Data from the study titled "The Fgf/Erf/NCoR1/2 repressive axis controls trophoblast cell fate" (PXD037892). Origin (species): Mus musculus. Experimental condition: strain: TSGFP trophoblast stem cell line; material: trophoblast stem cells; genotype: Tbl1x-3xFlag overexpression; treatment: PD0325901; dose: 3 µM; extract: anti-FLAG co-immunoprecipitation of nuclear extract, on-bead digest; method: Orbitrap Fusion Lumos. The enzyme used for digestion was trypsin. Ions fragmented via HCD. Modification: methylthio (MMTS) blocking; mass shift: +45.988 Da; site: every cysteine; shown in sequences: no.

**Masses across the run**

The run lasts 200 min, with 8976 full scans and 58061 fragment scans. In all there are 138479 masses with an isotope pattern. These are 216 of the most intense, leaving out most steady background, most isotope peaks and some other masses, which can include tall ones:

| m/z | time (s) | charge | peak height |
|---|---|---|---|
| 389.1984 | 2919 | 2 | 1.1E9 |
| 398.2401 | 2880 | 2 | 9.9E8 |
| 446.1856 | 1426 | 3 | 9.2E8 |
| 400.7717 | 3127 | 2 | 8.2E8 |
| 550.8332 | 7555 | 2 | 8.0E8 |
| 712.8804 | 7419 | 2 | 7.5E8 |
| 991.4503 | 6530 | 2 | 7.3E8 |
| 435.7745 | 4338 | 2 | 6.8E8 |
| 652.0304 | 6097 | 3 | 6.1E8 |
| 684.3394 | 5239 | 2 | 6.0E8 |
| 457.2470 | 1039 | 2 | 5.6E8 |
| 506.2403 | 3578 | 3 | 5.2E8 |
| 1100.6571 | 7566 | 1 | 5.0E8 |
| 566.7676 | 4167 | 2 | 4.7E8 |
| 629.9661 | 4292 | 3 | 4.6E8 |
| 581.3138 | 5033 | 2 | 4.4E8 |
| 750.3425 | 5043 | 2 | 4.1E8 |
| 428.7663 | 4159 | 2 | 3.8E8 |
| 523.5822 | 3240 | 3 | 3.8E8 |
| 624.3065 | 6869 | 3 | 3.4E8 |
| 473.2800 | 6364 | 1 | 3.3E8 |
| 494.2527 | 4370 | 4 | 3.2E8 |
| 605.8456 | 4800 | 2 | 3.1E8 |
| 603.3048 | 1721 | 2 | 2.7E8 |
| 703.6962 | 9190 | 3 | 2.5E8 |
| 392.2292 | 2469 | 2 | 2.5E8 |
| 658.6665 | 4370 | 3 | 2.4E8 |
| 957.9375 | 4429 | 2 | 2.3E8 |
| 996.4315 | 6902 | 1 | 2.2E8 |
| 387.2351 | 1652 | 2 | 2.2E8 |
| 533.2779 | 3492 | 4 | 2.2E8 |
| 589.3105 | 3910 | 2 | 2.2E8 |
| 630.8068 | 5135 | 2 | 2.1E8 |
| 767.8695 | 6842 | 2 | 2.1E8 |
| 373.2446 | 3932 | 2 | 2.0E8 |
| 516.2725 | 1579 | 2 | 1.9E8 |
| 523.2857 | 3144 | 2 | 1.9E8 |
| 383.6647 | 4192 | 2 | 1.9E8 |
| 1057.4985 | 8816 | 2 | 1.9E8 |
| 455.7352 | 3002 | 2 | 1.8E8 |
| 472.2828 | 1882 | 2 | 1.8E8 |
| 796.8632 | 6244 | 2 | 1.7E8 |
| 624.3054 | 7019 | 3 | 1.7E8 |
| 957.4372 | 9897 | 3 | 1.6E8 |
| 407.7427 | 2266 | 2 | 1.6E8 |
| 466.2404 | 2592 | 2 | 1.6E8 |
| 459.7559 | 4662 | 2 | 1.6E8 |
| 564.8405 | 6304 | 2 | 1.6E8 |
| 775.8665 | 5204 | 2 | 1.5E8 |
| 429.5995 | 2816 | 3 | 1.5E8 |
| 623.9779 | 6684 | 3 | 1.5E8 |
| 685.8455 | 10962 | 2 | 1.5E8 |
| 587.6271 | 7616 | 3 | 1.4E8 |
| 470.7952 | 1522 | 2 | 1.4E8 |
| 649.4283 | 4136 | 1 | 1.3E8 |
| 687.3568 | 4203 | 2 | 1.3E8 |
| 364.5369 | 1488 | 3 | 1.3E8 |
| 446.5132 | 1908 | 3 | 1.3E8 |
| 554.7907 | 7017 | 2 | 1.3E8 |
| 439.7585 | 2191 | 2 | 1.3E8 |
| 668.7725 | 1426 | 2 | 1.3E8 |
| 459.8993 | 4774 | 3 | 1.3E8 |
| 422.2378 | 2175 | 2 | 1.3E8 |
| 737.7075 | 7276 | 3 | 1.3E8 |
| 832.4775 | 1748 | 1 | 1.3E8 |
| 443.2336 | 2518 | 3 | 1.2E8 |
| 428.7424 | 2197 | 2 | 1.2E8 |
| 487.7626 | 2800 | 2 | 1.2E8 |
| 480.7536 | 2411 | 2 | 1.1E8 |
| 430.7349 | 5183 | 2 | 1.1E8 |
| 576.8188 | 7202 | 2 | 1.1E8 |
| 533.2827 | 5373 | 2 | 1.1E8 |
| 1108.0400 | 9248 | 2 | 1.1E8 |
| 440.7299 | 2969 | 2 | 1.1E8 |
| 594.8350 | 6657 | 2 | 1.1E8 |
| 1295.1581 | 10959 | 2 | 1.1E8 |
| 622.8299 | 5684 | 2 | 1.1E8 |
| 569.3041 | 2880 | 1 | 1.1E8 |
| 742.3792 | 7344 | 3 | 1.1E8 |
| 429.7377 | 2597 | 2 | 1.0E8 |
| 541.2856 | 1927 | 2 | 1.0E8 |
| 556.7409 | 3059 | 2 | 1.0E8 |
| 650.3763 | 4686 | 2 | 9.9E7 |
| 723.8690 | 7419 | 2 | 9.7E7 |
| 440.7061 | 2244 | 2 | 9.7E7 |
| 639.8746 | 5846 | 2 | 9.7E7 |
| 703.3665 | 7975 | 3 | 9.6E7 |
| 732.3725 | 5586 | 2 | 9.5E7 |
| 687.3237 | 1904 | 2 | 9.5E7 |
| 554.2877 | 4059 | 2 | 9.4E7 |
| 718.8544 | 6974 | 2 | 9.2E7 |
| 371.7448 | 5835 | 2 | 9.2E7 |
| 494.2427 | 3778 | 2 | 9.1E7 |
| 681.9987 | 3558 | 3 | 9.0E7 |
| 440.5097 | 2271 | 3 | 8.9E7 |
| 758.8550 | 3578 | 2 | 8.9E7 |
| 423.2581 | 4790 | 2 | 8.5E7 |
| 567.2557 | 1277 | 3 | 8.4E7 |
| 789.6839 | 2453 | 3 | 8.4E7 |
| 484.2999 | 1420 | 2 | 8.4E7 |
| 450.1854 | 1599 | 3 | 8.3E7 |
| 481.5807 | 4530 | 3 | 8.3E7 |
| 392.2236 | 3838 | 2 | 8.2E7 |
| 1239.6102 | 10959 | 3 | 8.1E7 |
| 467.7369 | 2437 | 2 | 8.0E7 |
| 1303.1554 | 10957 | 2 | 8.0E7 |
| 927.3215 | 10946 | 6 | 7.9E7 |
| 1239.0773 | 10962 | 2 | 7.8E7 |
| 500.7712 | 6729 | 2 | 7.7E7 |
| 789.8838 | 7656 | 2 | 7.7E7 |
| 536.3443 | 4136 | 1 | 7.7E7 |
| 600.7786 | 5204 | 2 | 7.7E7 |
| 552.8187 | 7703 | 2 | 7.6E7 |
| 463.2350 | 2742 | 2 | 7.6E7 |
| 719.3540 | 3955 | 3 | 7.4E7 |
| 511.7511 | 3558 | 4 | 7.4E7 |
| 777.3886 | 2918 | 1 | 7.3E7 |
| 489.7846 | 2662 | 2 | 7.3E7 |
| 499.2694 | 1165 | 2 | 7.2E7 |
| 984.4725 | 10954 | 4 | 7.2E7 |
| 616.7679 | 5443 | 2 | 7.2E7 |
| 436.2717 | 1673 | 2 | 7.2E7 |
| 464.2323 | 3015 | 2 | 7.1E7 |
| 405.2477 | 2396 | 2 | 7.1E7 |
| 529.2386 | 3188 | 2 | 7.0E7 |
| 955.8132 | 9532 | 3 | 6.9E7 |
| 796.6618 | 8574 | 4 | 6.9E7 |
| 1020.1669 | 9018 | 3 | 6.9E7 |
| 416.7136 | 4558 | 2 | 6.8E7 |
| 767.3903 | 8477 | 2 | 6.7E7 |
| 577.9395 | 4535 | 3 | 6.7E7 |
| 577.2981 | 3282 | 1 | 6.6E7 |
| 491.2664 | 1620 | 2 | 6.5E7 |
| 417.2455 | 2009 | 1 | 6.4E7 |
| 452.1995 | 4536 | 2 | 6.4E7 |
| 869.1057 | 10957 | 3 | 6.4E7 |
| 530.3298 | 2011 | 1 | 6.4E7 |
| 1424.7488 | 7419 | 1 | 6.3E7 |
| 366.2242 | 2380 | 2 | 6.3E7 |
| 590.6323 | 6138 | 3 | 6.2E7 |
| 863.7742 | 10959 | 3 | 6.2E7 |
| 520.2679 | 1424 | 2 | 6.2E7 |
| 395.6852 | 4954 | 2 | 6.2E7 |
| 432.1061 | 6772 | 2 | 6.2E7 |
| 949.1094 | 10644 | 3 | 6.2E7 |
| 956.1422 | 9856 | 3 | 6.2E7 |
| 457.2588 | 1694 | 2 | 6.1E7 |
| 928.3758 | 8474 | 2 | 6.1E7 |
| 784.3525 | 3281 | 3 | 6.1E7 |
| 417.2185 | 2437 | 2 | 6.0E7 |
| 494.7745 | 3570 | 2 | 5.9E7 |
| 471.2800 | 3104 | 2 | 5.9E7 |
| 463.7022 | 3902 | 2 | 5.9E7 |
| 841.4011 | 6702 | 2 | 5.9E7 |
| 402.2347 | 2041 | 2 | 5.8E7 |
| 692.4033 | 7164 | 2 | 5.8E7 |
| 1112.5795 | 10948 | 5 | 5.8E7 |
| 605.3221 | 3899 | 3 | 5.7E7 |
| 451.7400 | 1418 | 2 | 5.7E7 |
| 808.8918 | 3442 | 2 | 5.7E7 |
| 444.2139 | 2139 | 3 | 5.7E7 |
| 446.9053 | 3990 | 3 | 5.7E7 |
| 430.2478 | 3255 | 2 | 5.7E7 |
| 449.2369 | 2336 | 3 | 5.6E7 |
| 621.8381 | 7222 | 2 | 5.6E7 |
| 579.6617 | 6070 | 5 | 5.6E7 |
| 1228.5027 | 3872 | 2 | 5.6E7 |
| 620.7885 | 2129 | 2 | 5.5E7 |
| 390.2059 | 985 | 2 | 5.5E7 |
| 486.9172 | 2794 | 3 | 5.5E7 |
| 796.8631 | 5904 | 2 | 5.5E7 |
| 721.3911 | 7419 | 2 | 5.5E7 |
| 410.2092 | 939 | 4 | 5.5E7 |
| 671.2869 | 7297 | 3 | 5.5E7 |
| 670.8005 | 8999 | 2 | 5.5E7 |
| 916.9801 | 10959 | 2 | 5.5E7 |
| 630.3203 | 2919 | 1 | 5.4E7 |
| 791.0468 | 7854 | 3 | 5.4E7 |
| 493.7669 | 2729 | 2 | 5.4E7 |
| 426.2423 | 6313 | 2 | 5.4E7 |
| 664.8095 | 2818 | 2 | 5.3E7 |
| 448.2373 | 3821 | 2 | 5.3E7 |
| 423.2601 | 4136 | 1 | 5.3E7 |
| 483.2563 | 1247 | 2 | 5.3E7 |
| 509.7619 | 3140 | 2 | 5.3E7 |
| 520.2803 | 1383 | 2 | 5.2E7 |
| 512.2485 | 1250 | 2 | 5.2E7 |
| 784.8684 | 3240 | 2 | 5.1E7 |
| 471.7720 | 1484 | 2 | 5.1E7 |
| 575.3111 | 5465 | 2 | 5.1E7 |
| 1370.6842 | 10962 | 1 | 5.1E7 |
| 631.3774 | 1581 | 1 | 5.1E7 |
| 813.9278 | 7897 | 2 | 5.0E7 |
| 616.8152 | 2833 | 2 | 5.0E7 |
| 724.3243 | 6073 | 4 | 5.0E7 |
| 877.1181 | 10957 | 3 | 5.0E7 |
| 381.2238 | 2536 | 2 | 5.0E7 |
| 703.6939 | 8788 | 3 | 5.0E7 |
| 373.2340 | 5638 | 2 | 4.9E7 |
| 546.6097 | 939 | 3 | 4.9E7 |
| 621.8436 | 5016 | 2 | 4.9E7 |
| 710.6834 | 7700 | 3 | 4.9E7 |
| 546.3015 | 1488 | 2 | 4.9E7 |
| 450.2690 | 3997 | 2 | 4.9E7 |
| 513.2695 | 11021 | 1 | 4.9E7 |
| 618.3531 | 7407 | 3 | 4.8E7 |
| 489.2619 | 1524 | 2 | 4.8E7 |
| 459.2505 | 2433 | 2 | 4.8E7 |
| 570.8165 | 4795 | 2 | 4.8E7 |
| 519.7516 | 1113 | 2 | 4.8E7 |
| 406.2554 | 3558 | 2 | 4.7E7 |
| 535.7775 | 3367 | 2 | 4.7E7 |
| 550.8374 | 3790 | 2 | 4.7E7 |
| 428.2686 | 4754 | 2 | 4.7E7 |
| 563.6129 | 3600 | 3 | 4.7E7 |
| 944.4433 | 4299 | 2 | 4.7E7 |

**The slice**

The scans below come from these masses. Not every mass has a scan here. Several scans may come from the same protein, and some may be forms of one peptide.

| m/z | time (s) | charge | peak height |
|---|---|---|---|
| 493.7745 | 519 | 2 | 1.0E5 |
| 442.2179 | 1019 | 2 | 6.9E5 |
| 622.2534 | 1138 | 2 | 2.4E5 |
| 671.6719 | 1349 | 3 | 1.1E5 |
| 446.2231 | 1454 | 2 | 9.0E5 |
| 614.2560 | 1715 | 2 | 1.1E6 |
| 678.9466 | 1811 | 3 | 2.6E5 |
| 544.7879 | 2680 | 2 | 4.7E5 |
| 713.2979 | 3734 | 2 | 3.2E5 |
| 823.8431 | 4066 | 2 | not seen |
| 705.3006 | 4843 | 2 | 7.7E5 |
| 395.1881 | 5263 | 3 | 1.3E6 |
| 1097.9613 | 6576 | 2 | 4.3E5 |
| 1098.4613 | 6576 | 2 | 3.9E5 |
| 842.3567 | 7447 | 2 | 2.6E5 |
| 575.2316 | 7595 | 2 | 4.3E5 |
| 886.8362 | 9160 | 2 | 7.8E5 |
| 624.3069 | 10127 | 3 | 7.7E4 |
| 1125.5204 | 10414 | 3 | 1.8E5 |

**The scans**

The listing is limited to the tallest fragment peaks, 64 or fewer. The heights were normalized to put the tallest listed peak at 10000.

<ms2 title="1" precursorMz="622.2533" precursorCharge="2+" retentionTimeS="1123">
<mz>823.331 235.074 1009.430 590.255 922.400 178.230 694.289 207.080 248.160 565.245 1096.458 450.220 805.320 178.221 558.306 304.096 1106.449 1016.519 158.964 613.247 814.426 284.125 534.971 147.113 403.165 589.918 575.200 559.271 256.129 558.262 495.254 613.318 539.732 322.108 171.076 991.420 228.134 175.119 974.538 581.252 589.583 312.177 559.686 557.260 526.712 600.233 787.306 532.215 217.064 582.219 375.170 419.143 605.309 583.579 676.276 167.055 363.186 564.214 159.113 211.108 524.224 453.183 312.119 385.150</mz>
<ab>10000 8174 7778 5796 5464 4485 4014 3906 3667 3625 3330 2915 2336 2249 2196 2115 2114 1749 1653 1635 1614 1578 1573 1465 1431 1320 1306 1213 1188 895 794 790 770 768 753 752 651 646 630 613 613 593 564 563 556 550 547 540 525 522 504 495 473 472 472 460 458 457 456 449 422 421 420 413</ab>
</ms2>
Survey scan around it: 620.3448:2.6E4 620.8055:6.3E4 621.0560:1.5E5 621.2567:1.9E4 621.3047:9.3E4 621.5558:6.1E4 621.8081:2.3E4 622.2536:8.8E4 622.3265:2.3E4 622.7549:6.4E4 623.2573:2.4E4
Candidate: M(+15.99)SSVEEDSDTK
Probability: 0.99
Protein: Scaffold attachment factor B1 (Safb, D3YXK2)
Matched peaks: 147.11 y1+ | 171.08 b2-CH4SO+ | 207.08 a2+ | 217.06 b2-H2O+ | 235.07 b2+ | 248.16 y2+ | 304.10 b3-H2O+ | 322.11 b3+ | 363.19 y3+ | 403.17 b4-H2O+ | 419.14 internal DSDT | 450.22 y4+ | 539.73 y10-H2O++ | 565.25 y5+ | 590.26 precursor-CH4SO++ | 613.25 precursor-H2O++ | 676.28 y6-H2O+ | 694.29 y6+ | 805.32 y7-H2O+ | 823.33 y7+ | 922.40 y8+ | 991.42 y9-H2O+ | 1009.43 y9+ | 1096.46 y10+

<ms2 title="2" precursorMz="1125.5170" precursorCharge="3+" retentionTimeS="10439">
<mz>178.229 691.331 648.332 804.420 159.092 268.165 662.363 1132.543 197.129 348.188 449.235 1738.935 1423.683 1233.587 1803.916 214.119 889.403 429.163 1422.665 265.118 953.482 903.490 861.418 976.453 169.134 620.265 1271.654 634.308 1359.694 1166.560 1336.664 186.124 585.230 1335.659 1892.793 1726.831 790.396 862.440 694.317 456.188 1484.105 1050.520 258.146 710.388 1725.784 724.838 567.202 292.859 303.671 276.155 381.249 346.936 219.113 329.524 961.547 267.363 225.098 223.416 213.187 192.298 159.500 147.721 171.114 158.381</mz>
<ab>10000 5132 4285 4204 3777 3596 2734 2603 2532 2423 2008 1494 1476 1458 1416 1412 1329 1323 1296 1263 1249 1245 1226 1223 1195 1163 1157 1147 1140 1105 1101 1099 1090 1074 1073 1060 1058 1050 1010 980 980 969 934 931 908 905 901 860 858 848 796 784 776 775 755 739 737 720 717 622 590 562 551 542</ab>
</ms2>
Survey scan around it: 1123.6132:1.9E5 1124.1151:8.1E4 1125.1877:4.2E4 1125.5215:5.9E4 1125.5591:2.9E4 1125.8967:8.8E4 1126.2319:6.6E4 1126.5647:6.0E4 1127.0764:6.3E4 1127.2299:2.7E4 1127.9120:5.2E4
Candidate: NVLSSLAIYAEYSDPESDGETGVDAVGGATEEK at M+1
Probability: 0.90
Protein: SAP30-binding protein (Sap30bp, Q02614)
Matched peaks: 186.12 a2+ | 214.12 b2+ | 258.15 y2-H2O+ | 276.16 y2+ | 634.31 y6+ | 691.33 y7+ | 790.40 y8+ | 861.42 y9+ | 961.55 b9+ | 976.45 y10+ | 1132.54 y12+ | 1233.59 y13+

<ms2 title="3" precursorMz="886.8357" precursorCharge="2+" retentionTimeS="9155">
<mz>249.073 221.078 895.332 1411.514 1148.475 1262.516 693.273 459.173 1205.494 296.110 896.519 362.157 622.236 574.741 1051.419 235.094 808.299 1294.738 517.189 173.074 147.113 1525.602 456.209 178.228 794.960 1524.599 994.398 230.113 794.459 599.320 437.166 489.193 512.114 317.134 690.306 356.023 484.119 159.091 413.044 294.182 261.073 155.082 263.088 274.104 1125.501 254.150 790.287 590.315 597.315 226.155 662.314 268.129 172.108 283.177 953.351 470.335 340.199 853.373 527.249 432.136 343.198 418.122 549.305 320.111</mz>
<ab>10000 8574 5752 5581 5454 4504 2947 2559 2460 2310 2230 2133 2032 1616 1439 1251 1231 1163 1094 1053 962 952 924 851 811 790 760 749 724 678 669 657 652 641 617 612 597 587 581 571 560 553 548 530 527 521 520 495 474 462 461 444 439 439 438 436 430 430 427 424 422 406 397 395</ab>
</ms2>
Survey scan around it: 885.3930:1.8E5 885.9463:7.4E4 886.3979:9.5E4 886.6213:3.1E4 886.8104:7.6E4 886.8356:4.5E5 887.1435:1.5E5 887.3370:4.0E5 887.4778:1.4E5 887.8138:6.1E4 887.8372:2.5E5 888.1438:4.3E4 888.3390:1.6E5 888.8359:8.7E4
Candidate: CVICGGPGVSDAYYCK
Probability: 0.99
Protein: PHD finger-like domain-containing protein 5A (Phf5a, P83870)
Matched peaks: 147.11 y1+ | 155.08 internal GP | 221.08 a2+ | 235.09 internal IC-CO | 249.07 b2+ | 254.15 internal PGV | 263.09 internal IC | 274.10 internal SDA | 296.11 y2+ | 320.11 internal ICG | 362.16 b3+ | 437.17 internal SDAY | 456.21 internal PGVSD | 459.17 y3+ | 489.19 y8-NH3++ | 527.25 internal PGVSDA | 574.74 y10++ | 622.24 y4+ | 693.27 y5+ | 790.29 y6-H2O+ | 808.30 y6+ | 895.33 y7+ | 994.40 y8+ | 1051.42 y9+ | 1148.48 y10+ | 1205.49 y11+ | 1262.52 y12+ | 1411.51 y13+ | 1524.60 y14+ | 1525.60 y14+ isotope
Looks chimeric with: TQLWASEPGTPPVPTSLPSQNPILK, 3+, precursor 886.81. Ions: 230.11 b2+ | 343.20 b3+ | 470.34 y4+ | 896.52 y8+ | 1294.74 y12+

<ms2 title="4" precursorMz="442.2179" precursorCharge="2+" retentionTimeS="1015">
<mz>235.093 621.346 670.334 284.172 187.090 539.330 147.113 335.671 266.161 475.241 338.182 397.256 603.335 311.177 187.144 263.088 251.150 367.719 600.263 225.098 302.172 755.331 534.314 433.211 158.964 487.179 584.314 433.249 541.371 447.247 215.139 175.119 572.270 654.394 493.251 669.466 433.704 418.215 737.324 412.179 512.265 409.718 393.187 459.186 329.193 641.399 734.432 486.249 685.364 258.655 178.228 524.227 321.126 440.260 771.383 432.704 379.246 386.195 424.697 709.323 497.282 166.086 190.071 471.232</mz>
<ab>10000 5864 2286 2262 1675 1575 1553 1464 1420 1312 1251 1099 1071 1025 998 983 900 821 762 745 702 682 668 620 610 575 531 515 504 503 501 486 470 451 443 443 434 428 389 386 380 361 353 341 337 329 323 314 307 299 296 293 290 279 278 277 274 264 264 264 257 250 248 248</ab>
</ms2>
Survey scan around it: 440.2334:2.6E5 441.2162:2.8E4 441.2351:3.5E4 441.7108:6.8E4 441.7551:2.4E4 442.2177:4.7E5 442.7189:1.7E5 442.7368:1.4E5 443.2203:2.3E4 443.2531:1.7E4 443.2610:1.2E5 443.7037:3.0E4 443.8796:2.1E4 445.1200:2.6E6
Candidate: CISHLHK
Probability: 0.99
Protein: Scaffold attachment factor B1 (Safb, D3YXK2)
Matched peaks: 147.11 y1+ | 225.10 internal SH | 235.09 a2+ | 251.15 internal HL | 263.09 b2+ | 266.16 y2-H2O+ | 284.17 y2+ | 302.17 y5-H2O++ | 311.18 y5++ | 338.18 internal ISH | 367.72 y6++ | 379.25 y3-H2O+ | 397.26 y3+ | 433.21 precursor-H2O++ | 433.70 precursor-NH3++ | 459.19 a4+ | 475.24 internal SHLH | 487.18 b4+ | 534.31 y4+ | 572.27 a5+ | 600.26 b5+ | 603.34 y5-H2O+ | 621.35 y5+ | 709.32 a6+ | 734.43 y6+ | 737.32 b6+

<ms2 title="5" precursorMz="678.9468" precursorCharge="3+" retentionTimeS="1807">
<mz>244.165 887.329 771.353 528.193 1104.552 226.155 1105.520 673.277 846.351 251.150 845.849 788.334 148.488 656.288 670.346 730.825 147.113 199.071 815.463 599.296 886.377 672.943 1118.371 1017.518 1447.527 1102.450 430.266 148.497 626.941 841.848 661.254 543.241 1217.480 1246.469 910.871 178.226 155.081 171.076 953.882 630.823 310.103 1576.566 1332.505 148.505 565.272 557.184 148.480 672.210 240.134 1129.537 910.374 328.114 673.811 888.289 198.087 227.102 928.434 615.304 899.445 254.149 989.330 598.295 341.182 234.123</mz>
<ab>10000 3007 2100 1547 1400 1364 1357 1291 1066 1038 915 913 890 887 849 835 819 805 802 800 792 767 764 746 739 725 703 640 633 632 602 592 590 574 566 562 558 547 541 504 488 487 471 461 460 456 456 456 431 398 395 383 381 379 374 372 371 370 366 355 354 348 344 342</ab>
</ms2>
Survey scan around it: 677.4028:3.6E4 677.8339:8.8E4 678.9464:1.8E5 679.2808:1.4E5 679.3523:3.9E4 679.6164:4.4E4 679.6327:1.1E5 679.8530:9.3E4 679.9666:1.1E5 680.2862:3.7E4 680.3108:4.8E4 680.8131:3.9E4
Candidate: QSEDDDSETEKPEADDPK
Probability: 0.99
Protein: SAP30-binding protein (Sap30bp, Q02614)
Matched peaks: 147.11 y1+ | 198.09 b2-H2O+ | 199.07 b2-NH3+ | 226.16 y2-H2O+ | 227.10 internal PE | 244.17 y2+ | 328.11 b3-NH3+ | 341.18 y3-H2O+ | 528.19 internal PEADD | 557.18 b5-H2O+ | 565.27 y10++ | 656.29 y6-H2O+ | 672.21 b6-H2O+ | 672.94 precursor-H2O+++ | 673.28 precursor-NH3+++ | 730.83 y13++ | 771.35 y7+ | 788.33 y14++ | 845.85 y15++ | 846.35 y15++ isotope | 887.33 b16-H2O++ | 888.29 b8-H2O+ | 899.45 y8+ | 910.37 y16++ | 910.87 y16++ isotope | 953.88 y17++ | 989.33 b9-H2O+ | 1118.37 b10-H2O+ | 1129.54 y10+ | 1246.47 b11-H2O+

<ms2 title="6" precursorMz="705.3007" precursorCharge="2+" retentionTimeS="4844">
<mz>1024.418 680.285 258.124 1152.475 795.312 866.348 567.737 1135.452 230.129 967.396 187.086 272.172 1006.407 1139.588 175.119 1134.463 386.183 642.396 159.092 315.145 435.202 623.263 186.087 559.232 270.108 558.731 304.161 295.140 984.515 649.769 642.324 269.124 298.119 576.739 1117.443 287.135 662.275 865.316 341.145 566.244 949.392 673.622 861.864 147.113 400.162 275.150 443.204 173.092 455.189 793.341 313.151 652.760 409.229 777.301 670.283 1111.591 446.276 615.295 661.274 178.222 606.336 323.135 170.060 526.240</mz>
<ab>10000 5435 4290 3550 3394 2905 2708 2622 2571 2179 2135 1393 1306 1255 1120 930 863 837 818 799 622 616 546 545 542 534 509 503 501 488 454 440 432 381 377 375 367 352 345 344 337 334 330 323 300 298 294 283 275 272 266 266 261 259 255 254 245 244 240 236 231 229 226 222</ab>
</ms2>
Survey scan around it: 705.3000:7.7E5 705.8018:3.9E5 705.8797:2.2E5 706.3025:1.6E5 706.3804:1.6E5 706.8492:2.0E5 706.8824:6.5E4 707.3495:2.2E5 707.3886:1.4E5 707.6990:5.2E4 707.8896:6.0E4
Candidate: AWQGTADGGMMER
Probability: 0.99
Protein: Scaffold attachment factor B1 (Safb, D3YXK2)
Matched peaks: 159.09 W immonium | 173.09 internal TA | 175.12 y1+ | 186.09 internal QG | 230.13 a2+ | 258.12 b2+ | 287.14 y2-NH3+ | 304.16 y2+ | 315.15 internal WQ | 386.18 b3+ | 435.20 y3+ | 443.20 b4+ | 526.24 b5-H2O+ | 566.24 y4+ | 567.74 y11-H2O++ | 576.74 y11++ | 623.26 y5+ | 661.27 y12-NH3++ | 662.28 y6-H2O+ | 680.29 y6+ | 777.30 y7-H2O+ | 795.31 y7+ | 866.35 y8+ | 949.39 y9-H2O+ | 967.40 y9+ | 1006.41 y10-H2O+ | 1024.42 y10+ | 1134.46 y11-H2O+ | 1135.45 y11-NH3+ | 1152.48 y11+

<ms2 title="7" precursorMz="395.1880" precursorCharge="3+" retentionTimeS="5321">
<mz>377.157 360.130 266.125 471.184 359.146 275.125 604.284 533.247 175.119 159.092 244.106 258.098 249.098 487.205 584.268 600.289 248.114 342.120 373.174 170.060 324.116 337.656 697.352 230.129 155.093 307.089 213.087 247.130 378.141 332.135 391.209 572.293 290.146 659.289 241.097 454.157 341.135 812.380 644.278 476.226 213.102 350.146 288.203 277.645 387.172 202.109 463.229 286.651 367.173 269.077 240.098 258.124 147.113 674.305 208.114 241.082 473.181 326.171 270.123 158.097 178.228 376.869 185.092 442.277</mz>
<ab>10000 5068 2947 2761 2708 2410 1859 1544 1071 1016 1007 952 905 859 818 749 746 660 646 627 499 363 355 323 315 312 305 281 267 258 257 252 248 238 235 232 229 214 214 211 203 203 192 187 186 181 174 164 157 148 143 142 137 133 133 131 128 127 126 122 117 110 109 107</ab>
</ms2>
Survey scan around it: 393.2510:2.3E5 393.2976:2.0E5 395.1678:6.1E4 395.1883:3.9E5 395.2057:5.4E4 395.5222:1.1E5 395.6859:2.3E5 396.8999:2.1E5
Candidate: HHPDLIFCR
Probability: 0.99
Protein: PHD finger-like domain-containing protein 5A (Phf5a, P83870)
Matched peaks: 175.12 y1+ | 244.11 b4++ | 247.13 a2+ | 275.13 b2+ | 307.09 y2-NH3+ | 324.12 y2+ | 326.17 internal PDL | 350.15 internal HPD | 454.16 y3-NH3+ | 463.23 internal HPDL | 471.18 y3+ | 487.21 b4+ | 572.29 a5+ | 584.27 y4+ | 600.29 b5+ | 697.35 y5+ | 812.38 y6+

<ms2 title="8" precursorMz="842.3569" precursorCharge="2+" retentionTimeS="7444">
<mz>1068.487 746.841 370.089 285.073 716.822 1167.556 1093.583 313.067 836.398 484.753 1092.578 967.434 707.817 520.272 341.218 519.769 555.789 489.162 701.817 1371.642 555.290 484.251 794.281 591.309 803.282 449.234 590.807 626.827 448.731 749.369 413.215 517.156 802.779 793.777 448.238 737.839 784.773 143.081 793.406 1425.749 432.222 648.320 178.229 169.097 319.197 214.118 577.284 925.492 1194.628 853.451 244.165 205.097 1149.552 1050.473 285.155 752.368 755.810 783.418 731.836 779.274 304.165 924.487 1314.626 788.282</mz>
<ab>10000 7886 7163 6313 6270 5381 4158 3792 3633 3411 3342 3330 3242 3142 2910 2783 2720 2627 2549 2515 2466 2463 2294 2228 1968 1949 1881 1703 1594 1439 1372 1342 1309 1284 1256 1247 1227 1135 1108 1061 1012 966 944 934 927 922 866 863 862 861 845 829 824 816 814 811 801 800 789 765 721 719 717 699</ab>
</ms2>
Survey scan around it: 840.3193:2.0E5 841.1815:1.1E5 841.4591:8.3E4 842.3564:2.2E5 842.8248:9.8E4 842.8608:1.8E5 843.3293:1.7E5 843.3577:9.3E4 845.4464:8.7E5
Candidate: CYGFVTMSTAEEATK
Probability: 0.99
Protein: Scaffold attachment factor B1 (Safb, D3YXK2)
Matched peaks: 285.07 a2+ | 304.17 internal GFV | 313.07 b2+ | 319.20 y3+ | 370.09 b3+ | 448.24 y4+ | 489.16 a4+ | 517.16 b4+ | 577.28 y5+ | 648.32 y6+ | 749.37 y7+ | 836.40 y8+ | 967.43 y9+ | 1050.47 y10-H2O+ | 1068.49 y10+ | 1149.55 y11-H2O+ | 1167.56 y11+ | 1314.63 y12+ | 1371.64 y13+

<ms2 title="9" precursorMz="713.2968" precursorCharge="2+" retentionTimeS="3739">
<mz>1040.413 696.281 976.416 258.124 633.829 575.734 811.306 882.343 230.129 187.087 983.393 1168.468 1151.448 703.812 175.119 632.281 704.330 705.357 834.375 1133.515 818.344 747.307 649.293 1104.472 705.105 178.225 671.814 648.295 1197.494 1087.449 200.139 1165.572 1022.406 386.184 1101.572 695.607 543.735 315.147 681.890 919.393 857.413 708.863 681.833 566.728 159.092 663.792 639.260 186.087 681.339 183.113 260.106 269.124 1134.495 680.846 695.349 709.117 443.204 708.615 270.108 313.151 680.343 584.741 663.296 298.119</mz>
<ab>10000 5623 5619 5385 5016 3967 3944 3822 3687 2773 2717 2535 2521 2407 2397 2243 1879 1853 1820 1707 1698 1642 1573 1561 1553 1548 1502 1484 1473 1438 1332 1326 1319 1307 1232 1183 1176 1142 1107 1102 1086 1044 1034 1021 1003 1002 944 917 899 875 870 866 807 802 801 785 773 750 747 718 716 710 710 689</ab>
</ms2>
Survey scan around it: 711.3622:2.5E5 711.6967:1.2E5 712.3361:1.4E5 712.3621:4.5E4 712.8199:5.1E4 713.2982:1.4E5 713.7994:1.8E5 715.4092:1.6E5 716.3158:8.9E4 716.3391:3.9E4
Relative to scan 6, this peptide measures about 15.99 Da heavier. The peaks in common include that scan's b2+, b3+, b4+ and y1+. Shifted by that mass: scan 6's y5+ to 639.26, y6+ to 696.28, y7+ to 811.31, y8+ to 882.34, y9+ to 983.39.
Candidate: AWQGTADGGMM(+15.99)ER
Probability: 0.50
Alternatives: AWQGTADGGM(+15.99)MER (prob. 0.45)
Protein: Scaffold attachment factor B1 (Safb, D3YXK2)
Matched peaks (first sequence): 159.09 W immonium | 175.12 y1+ | 186.09 internal QG | 230.13 a2+ | 258.12 b2+ | 315.15 internal WQ | 386.18 b3+ | 443.20 b4+ | 575.73 y11-H2O++ | 584.74 y11++ | 632.28 y6-CH4SO+ | 639.26 y5+ | 696.28 y6+ | 747.31 y7-CH4SO+ | 811.31 y7+ | 818.34 y8-CH4SO+ | 882.34 y8+ | 919.39 y9-CH4SO+ | 976.42 y10-CH4SO+ | 983.39 y9+ | 1022.41 y10-H2O+ | 1040.41 y10+ | 1104.47 y11-CH4SO+ | 1151.45 y11-NH3+ | 1168.47 y11+

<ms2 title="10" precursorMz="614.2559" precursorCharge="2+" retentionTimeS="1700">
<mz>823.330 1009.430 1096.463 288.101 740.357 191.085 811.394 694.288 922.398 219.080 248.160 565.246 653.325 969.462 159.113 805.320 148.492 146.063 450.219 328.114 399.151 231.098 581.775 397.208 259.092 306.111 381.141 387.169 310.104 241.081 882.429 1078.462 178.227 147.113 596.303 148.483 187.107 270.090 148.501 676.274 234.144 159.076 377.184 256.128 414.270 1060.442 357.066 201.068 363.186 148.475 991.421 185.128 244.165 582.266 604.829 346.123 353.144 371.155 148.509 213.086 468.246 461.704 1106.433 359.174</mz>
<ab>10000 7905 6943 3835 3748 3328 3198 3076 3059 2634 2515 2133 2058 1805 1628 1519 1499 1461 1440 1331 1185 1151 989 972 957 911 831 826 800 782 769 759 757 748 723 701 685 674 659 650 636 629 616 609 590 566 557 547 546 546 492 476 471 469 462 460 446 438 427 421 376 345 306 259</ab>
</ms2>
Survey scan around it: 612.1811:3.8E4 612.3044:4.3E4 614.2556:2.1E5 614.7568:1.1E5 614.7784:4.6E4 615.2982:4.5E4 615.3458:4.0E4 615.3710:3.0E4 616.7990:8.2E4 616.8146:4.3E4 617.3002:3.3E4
Compared with scan 1, the neutral mass is about 15.99 Da lighter. The peaks in common include scan 1's y3+, y4+, y5+, y6+, y7+, y8+, y9+ and y10+. Moved by the same mass: that scan's b2+ to 219.08, b3+ to 306.11.
Candidate: MSSVEEDSDTK
Probability: 0.99
Protein: Scaffold attachment factor B1 (Safb, D3YXK2)
Matched peaks: 147.11 y1+ | 159.11 internal SV-CO | 187.11 internal SV | 191.09 a2+ | 201.07 b2-H2O+ | 219.08 b2+ | 248.16 y2+ | 288.10 b3-H2O+ | 306.11 b3+ | 363.19 y3+ | 387.17 b4-H2O+ | 450.22 y4+ | 461.70 y8++ | 565.25 y5+ | 676.27 y6-H2O+ | 694.29 y6+ | 805.32 y7-H2O+ | 823.33 y7+ | 922.40 y8+ | 991.42 y9-H2O+ | 1009.43 y9+ | 1078.46 y10-H2O+ | 1096.46 y10+
Looks chimeric with: EESAASGGAAYSK, 2+, precursor 614.28. Ions: 234.14 y2+ | 259.09 b2+ | 346.12 b3+ | 397.21 y3+ | 468.25 y4+ | 596.30 y6+ | 653.33 y7+ | 740.36 y8+ | 811.39 y9+ | 882.43 y10+ | 969.46 y11+

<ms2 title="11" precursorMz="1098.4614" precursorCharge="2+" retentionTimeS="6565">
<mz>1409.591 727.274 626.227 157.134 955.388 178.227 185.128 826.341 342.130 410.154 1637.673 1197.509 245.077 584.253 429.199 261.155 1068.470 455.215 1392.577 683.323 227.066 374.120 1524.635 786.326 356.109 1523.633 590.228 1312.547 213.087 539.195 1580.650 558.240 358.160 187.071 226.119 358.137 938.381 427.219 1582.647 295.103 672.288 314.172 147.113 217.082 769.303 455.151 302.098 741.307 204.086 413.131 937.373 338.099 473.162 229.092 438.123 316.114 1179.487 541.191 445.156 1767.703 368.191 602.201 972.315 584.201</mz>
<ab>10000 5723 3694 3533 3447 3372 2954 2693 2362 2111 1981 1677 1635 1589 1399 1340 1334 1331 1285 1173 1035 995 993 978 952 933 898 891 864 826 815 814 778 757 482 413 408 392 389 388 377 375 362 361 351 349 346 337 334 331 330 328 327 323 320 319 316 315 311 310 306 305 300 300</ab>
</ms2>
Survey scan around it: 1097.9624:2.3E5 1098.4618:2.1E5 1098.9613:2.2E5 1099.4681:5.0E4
Candidate: AIEDEGGNPDEIEVTSECNK at M+1
Probability: 0.99
Protein: Scaffold attachment factor B1 (Safb, D3YXK2)
Matched peaks: 147.11 y1+ | 157.13 a2+ | 185.13 b2+ | 187.07 internal EG | 213.09 internal PD | 217.08 internal SE | 227.07 internal ED-H2O | 229.09 internal GGN | 245.08 internal ED | 261.16 y2+ | 302.10 internal DEG | 314.17 b3+ | 342.13 internal PDE | 356.11 internal EDE-H2O | 358.14 internal EGGN | 358.16 internal IED | 374.12 internal EDE | 410.15 y3+ | 429.20 b4+ | 455.22 internal PDEI | 539.20 y4+ | 558.24 b5+ | 584.25 internal PDEIE | 626.23 y5+ | 672.29 b7+ | 683.32 internal PDEIEV | 727.27 y6+ | 769.30 b8-NH3+ | 786.33 b8+ | 826.34 y7+ | 937.37 y8-H2O+ | 938.38 y8-H2O+ isotope | 955.39 y8+ | 1068.47 y9+ | 1197.51 y10+ | 1312.55 y11+ | 1392.58 y12-NH3+ | 1409.59 y12+ | 1523.63 y13+ | 1524.64 y13+ isotope | 1580.65 y14+ | 1637.67 y15+

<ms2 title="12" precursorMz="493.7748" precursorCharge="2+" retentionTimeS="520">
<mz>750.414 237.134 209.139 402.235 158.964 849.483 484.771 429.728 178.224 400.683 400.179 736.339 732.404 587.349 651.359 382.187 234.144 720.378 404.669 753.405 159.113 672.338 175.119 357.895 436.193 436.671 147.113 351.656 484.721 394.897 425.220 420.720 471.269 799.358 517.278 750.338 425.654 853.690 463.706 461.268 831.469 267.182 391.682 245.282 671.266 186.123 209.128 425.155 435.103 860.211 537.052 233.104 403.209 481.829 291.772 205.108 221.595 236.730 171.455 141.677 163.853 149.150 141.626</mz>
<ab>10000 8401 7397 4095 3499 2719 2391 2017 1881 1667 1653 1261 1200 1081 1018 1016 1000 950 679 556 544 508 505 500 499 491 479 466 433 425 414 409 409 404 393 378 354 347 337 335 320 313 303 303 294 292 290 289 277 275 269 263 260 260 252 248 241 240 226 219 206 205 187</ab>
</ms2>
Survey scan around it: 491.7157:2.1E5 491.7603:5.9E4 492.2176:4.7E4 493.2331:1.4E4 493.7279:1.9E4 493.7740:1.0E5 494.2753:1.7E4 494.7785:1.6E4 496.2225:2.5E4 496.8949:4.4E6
Candidate: HVYGKPASK
Probability: 0.99
Protein: Coronin-2A (Coro2a, Q8C0P5)
Matched peaks: 147.11 y1+ | 186.12 internal GK | 209.14 a2+ | 234.14 y2+ | 237.13 b2+ | 382.19 b3-H2O+ | 402.24 y4+ | 420.72 b8++ | 484.77 precursor-H2O++ | 587.35 y6+ | 732.40 y7-H2O+ | 750.41 y7+ | 753.41 b7+ | 831.47 y8-H2O+ | 849.48 y8+

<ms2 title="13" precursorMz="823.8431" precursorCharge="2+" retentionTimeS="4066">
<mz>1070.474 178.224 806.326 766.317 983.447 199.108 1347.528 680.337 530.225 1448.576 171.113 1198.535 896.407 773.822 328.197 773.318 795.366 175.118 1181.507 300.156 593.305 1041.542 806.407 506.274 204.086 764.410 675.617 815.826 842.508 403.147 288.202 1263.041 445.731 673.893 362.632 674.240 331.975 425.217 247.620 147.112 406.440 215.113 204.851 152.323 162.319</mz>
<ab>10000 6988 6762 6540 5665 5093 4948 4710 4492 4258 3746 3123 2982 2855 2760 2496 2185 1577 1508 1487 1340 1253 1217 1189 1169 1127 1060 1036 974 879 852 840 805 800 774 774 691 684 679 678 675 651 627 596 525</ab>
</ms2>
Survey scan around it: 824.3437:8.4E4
Candidate: TPTCQSSTDSSPYAR
Probability: 0.99
Protein: Kinesin-like protein KIF20A (Kif20a, P97329)
Matched peaks: 171.11 a2+ | 175.12 y1+ | 199.11 b2+ | 300.16 b3+ | 506.27 y4+ | 593.31 y5+ | 680.34 y6+ | 773.32 y14++ | 773.82 y14++ isotope | 795.37 y7+ | 896.41 y8+ | 983.45 y9+ | 1070.47 y10+ | 1181.51 y11-NH3+ | 1198.54 y11+ | 1347.53 y12+ | 1448.58 y13+

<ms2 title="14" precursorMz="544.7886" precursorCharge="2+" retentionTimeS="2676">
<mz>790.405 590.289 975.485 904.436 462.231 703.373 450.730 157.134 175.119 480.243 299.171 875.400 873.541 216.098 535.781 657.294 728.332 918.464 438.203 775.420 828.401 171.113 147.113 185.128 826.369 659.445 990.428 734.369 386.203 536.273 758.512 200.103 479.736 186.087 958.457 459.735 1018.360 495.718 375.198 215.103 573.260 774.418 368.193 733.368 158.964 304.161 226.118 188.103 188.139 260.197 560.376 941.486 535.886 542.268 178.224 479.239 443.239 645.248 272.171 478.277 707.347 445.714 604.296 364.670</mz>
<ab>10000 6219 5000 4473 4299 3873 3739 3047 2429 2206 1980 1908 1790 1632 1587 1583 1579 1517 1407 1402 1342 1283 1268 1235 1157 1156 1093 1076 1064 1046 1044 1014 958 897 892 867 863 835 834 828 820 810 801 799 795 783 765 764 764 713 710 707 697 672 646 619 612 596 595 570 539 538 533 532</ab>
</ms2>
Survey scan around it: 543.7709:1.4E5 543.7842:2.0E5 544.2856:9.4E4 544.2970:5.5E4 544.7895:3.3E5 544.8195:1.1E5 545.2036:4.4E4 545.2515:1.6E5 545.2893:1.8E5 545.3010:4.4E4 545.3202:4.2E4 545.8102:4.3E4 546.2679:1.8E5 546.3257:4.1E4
Candidate: LGQSLQSAER
Probability: 0.99
Protein: Kinesin-like protein KIF20A (Kif20a, P97329)
Matched peaks: 171.11 b2+ | 175.12 y1+ | 186.09 internal GQ | 188.10 internal QS-CO | 216.10 internal QS | 299.17 b3+ | 304.16 y2+ | 368.19 b4-H2O+ | 375.20 y3+ | 386.20 b4+ | 450.73 y8-H2O++ | 459.74 y8++ | 462.23 y4+ | 479.24 y9-H2O++ | 479.74 y9-NH3++ | 535.78 precursor-H2O++ | 536.27 precursor-NH3++ | 573.26 y5-NH3+ | 590.29 y5+ | 703.37 y6+ | 790.41 y7+ | 918.46 y8+ | 958.46 y9-NH3+ | 975.49 y9+
Looks chimeric with: VDFADTEHR, 2+, precursor 545.25. Ions: 215.10 b2+ | 542.27 y4+ | 657.29 y5+ | 728.33 y6+ | 875.40 y7+ | 990.43 y8+

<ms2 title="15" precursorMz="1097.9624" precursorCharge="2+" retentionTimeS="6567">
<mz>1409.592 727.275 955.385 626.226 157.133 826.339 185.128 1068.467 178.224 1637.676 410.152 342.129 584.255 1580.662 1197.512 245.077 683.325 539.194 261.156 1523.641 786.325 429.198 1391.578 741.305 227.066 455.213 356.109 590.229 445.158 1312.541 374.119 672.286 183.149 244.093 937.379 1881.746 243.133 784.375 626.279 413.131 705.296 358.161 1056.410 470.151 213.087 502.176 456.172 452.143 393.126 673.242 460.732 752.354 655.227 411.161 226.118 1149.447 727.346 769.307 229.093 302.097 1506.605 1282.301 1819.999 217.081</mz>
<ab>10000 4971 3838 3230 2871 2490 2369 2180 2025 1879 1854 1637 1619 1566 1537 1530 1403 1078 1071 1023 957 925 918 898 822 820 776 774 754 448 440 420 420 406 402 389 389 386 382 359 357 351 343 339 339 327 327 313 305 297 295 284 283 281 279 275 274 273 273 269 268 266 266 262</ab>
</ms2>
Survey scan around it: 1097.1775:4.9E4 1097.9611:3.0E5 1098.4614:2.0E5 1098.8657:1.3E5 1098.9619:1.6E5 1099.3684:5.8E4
Candidate: AIEDEGGNPDEIEVTSECNK
Probability: 0.99
Protein: Scaffold attachment factor B1 (Safb, D3YXK2)
Matched peaks: 157.13 a2+ | 185.13 b2+ | 213.09 internal PD | 217.08 internal SE | 227.07 internal ED-H2O | 229.09 internal GGN | 243.13 internal IE | 244.09 internal EGG | 245.08 internal ED | 261.16 y2+ | 302.10 internal DEG | 342.13 internal PDE | 356.11 internal EDE-H2O | 358.16 internal IED | 374.12 internal EDE | 393.13 y3-NH3+ | 410.15 y3+ | 429.20 b4+ | 455.21 internal PDEI | 456.17 internal NPDE | 539.19 y4+ | 584.26 internal PDEIE | 626.23 y5+ | 672.29 b7+ | 683.33 internal PDEIEV | 705.30 y12++ | 727.28 y6+ | 786.33 b8+ | 826.34 y7+ | 937.38 y8-H2O+ | 955.39 y8+ | 1068.47 y9+ | 1197.51 y10+ | 1312.54 y11+ | 1391.58 y12-H2O+ | 1409.59 y12+ | 1506.61 y13-NH3+ | 1523.64 y13+ | 1580.66 y14+ | 1637.68 y15+ | 1881.75 y17+

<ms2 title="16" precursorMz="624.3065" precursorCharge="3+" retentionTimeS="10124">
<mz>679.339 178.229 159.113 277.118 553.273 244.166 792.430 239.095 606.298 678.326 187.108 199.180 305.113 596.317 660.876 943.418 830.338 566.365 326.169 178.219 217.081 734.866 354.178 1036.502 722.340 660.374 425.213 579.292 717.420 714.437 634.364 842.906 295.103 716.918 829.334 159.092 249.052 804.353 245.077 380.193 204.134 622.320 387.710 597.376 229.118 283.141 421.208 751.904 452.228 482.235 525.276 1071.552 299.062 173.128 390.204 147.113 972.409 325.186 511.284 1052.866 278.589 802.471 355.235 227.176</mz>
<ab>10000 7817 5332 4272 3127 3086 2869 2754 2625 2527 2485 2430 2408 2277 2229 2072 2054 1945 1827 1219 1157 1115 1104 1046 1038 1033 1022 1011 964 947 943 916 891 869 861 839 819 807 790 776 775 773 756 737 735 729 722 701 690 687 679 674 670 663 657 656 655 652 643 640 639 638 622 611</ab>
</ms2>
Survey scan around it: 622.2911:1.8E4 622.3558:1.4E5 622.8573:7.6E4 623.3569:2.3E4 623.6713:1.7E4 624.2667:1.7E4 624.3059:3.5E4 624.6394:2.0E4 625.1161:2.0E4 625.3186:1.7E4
Candidate: LIQFCAIDELGTNYPK
Probability: 0.95
Protein: SAP30-binding protein (Sap30bp, Q02614)
Matched peaks: 147.11 y1+ | 199.18 a2+ | 227.18 b2+ | 244.17 y2+ | 355.24 b3+ | 387.71 y7-H2O++ | 390.20 y3-NH3+ | 452.23 y8-H2O++ | 622.32 y5+ | 679.34 y6+ | 722.34 b6+ | 792.43 y7+ | 1036.50 y9+

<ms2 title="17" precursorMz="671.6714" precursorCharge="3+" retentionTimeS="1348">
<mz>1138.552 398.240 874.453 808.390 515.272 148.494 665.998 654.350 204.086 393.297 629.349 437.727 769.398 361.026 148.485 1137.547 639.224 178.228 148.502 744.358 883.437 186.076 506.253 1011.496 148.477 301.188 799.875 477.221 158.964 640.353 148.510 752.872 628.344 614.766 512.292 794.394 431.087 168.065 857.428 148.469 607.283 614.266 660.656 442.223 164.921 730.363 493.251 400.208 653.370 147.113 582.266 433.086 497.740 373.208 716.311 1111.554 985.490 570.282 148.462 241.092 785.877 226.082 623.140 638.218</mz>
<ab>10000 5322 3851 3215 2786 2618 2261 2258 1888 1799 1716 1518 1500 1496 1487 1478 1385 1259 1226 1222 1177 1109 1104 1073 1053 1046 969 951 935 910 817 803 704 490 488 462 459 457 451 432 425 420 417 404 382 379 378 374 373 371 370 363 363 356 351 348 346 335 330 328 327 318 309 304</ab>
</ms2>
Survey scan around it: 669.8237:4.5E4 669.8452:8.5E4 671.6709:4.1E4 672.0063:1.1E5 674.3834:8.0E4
Candidate: RLGANQENQQPNHQPPGK
Probability: 0.99
Protein: Kinesin-like protein KIF20A (Kif20a, P97329)
Matched peaks: 147.11 y1+ | 301.19 y3+ | 398.24 y4+ | 437.73 y8++ | 442.22 b8++ | 477.22 internal QPNH | 493.25 y9-NH3++ | 497.74 b9-NH3++ | 506.25 b9++ | 512.29 b5+ | 570.28 b10++ | 640.35 b6+ | 666.00 precursor-NH3+++ | 744.36 b13++ | 769.40 b7+ | 799.88 b14-NH3++ | 808.39 b14++ | 857.43 y8-NH3+ | 874.45 y8+ | 883.44 b8+ | 985.49 y9-NH3+ | 1011.50 b9+

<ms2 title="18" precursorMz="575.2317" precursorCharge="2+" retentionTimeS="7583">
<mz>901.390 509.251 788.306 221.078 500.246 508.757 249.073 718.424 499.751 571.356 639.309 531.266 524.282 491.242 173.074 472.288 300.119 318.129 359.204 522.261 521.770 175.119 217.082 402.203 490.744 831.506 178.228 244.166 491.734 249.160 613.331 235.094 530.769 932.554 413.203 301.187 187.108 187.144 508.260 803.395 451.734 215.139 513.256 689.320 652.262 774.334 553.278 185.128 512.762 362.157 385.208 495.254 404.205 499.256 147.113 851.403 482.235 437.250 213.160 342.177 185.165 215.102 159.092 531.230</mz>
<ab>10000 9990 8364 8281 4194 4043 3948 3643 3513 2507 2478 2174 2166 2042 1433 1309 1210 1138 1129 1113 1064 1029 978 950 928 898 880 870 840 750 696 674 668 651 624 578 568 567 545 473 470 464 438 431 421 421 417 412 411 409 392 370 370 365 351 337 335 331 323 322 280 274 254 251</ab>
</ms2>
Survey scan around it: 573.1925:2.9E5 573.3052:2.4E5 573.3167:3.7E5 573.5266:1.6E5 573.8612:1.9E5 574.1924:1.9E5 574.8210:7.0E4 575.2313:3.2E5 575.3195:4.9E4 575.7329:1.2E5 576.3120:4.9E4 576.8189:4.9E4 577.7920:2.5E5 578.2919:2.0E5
Candidate: CVICDSYVR
Probability: 0.99
Protein: PHD finger-like domain-containing protein 5A (Phf5a, P83870)
Matched peaks: 175.12 y1+ | 221.08 a2+ | 249.07 b2+ | 362.16 b3+ | 437.25 y3+ | 524.28 y4+ | 639.31 y5+ | 788.31 y6+ | 901.39 y7+

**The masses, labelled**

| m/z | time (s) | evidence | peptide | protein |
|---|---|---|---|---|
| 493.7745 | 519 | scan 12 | HVYGKPASK | Coro2a |
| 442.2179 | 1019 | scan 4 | CISHLHK | Safb |
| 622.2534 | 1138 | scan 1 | M(+15.99)SSVEEDSDTK | Safb |
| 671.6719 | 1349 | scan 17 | RLGANQENQQPNHQPPGK | Kif20a |
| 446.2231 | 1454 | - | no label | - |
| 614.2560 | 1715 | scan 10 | MSSVEEDSDTK | Safb |
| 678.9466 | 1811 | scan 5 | QSEDDDSETEKPEADDPK | Sap30bp |
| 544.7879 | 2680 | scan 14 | LGQSLQSAER | Kif20a |
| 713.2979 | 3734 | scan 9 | AWQGTADGGMM(+15.99)ER (site uncertain) | Safb |
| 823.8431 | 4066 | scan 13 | TPTCQSSTDSSPYAR | Kif20a |
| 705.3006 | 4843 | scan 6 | AWQGTADGGMMER | Safb |
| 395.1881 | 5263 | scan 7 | HHPDLIFCR | Phf5a |
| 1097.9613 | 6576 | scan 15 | AIEDEGGNPDEIEVTSECNK | Safb |
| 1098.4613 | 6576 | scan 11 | AIEDEGGNPDEIEVTSECNK at M+1 | Safb |
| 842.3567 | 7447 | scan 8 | CYGFVTMSTAEEATK | Safb |
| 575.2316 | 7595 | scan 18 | CVICDSYVR | Phf5a |
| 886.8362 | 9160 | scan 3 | CVICGGPGVSDAYYCK | Phf5a |
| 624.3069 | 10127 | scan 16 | LIQFCAIDELGTNYPK | Sap30bp |
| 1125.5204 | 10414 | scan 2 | NVLSSLAIYAEYSDPESDGETGVDAVGGATEEK at M+1 | Sap30bp |

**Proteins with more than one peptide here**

- Scans 1, 4, 6, 8, 9, 10, 11 and 15: 5 peptides of Scaffold attachment factor B1 (Safb, D3YXK2). These scans cover residues 64-83, 404-414, 470-491 and 854-866 of its 937 residues.
- Scans 2, 5 and 16: 3 peptides of SAP30-binding protein (Sap30bp, Q02614). These scans cover residues 6-38, 71-88 and 168-183 of its 308 residues.
- Scans 3, 7 and 18: 3 peptides of PHD finger-like domain-containing protein 5A (Phf5a, P83870). These scans cover residues 4-12, 30-38 and 58-73 of its 110 residues.
- Scans 13, 14 and 17: 3 peptides of Kinesin-like protein KIF20A (Kif20a, P97329). These scans cover residues 749-758, 827-844 and 855-869 of its 887 residues.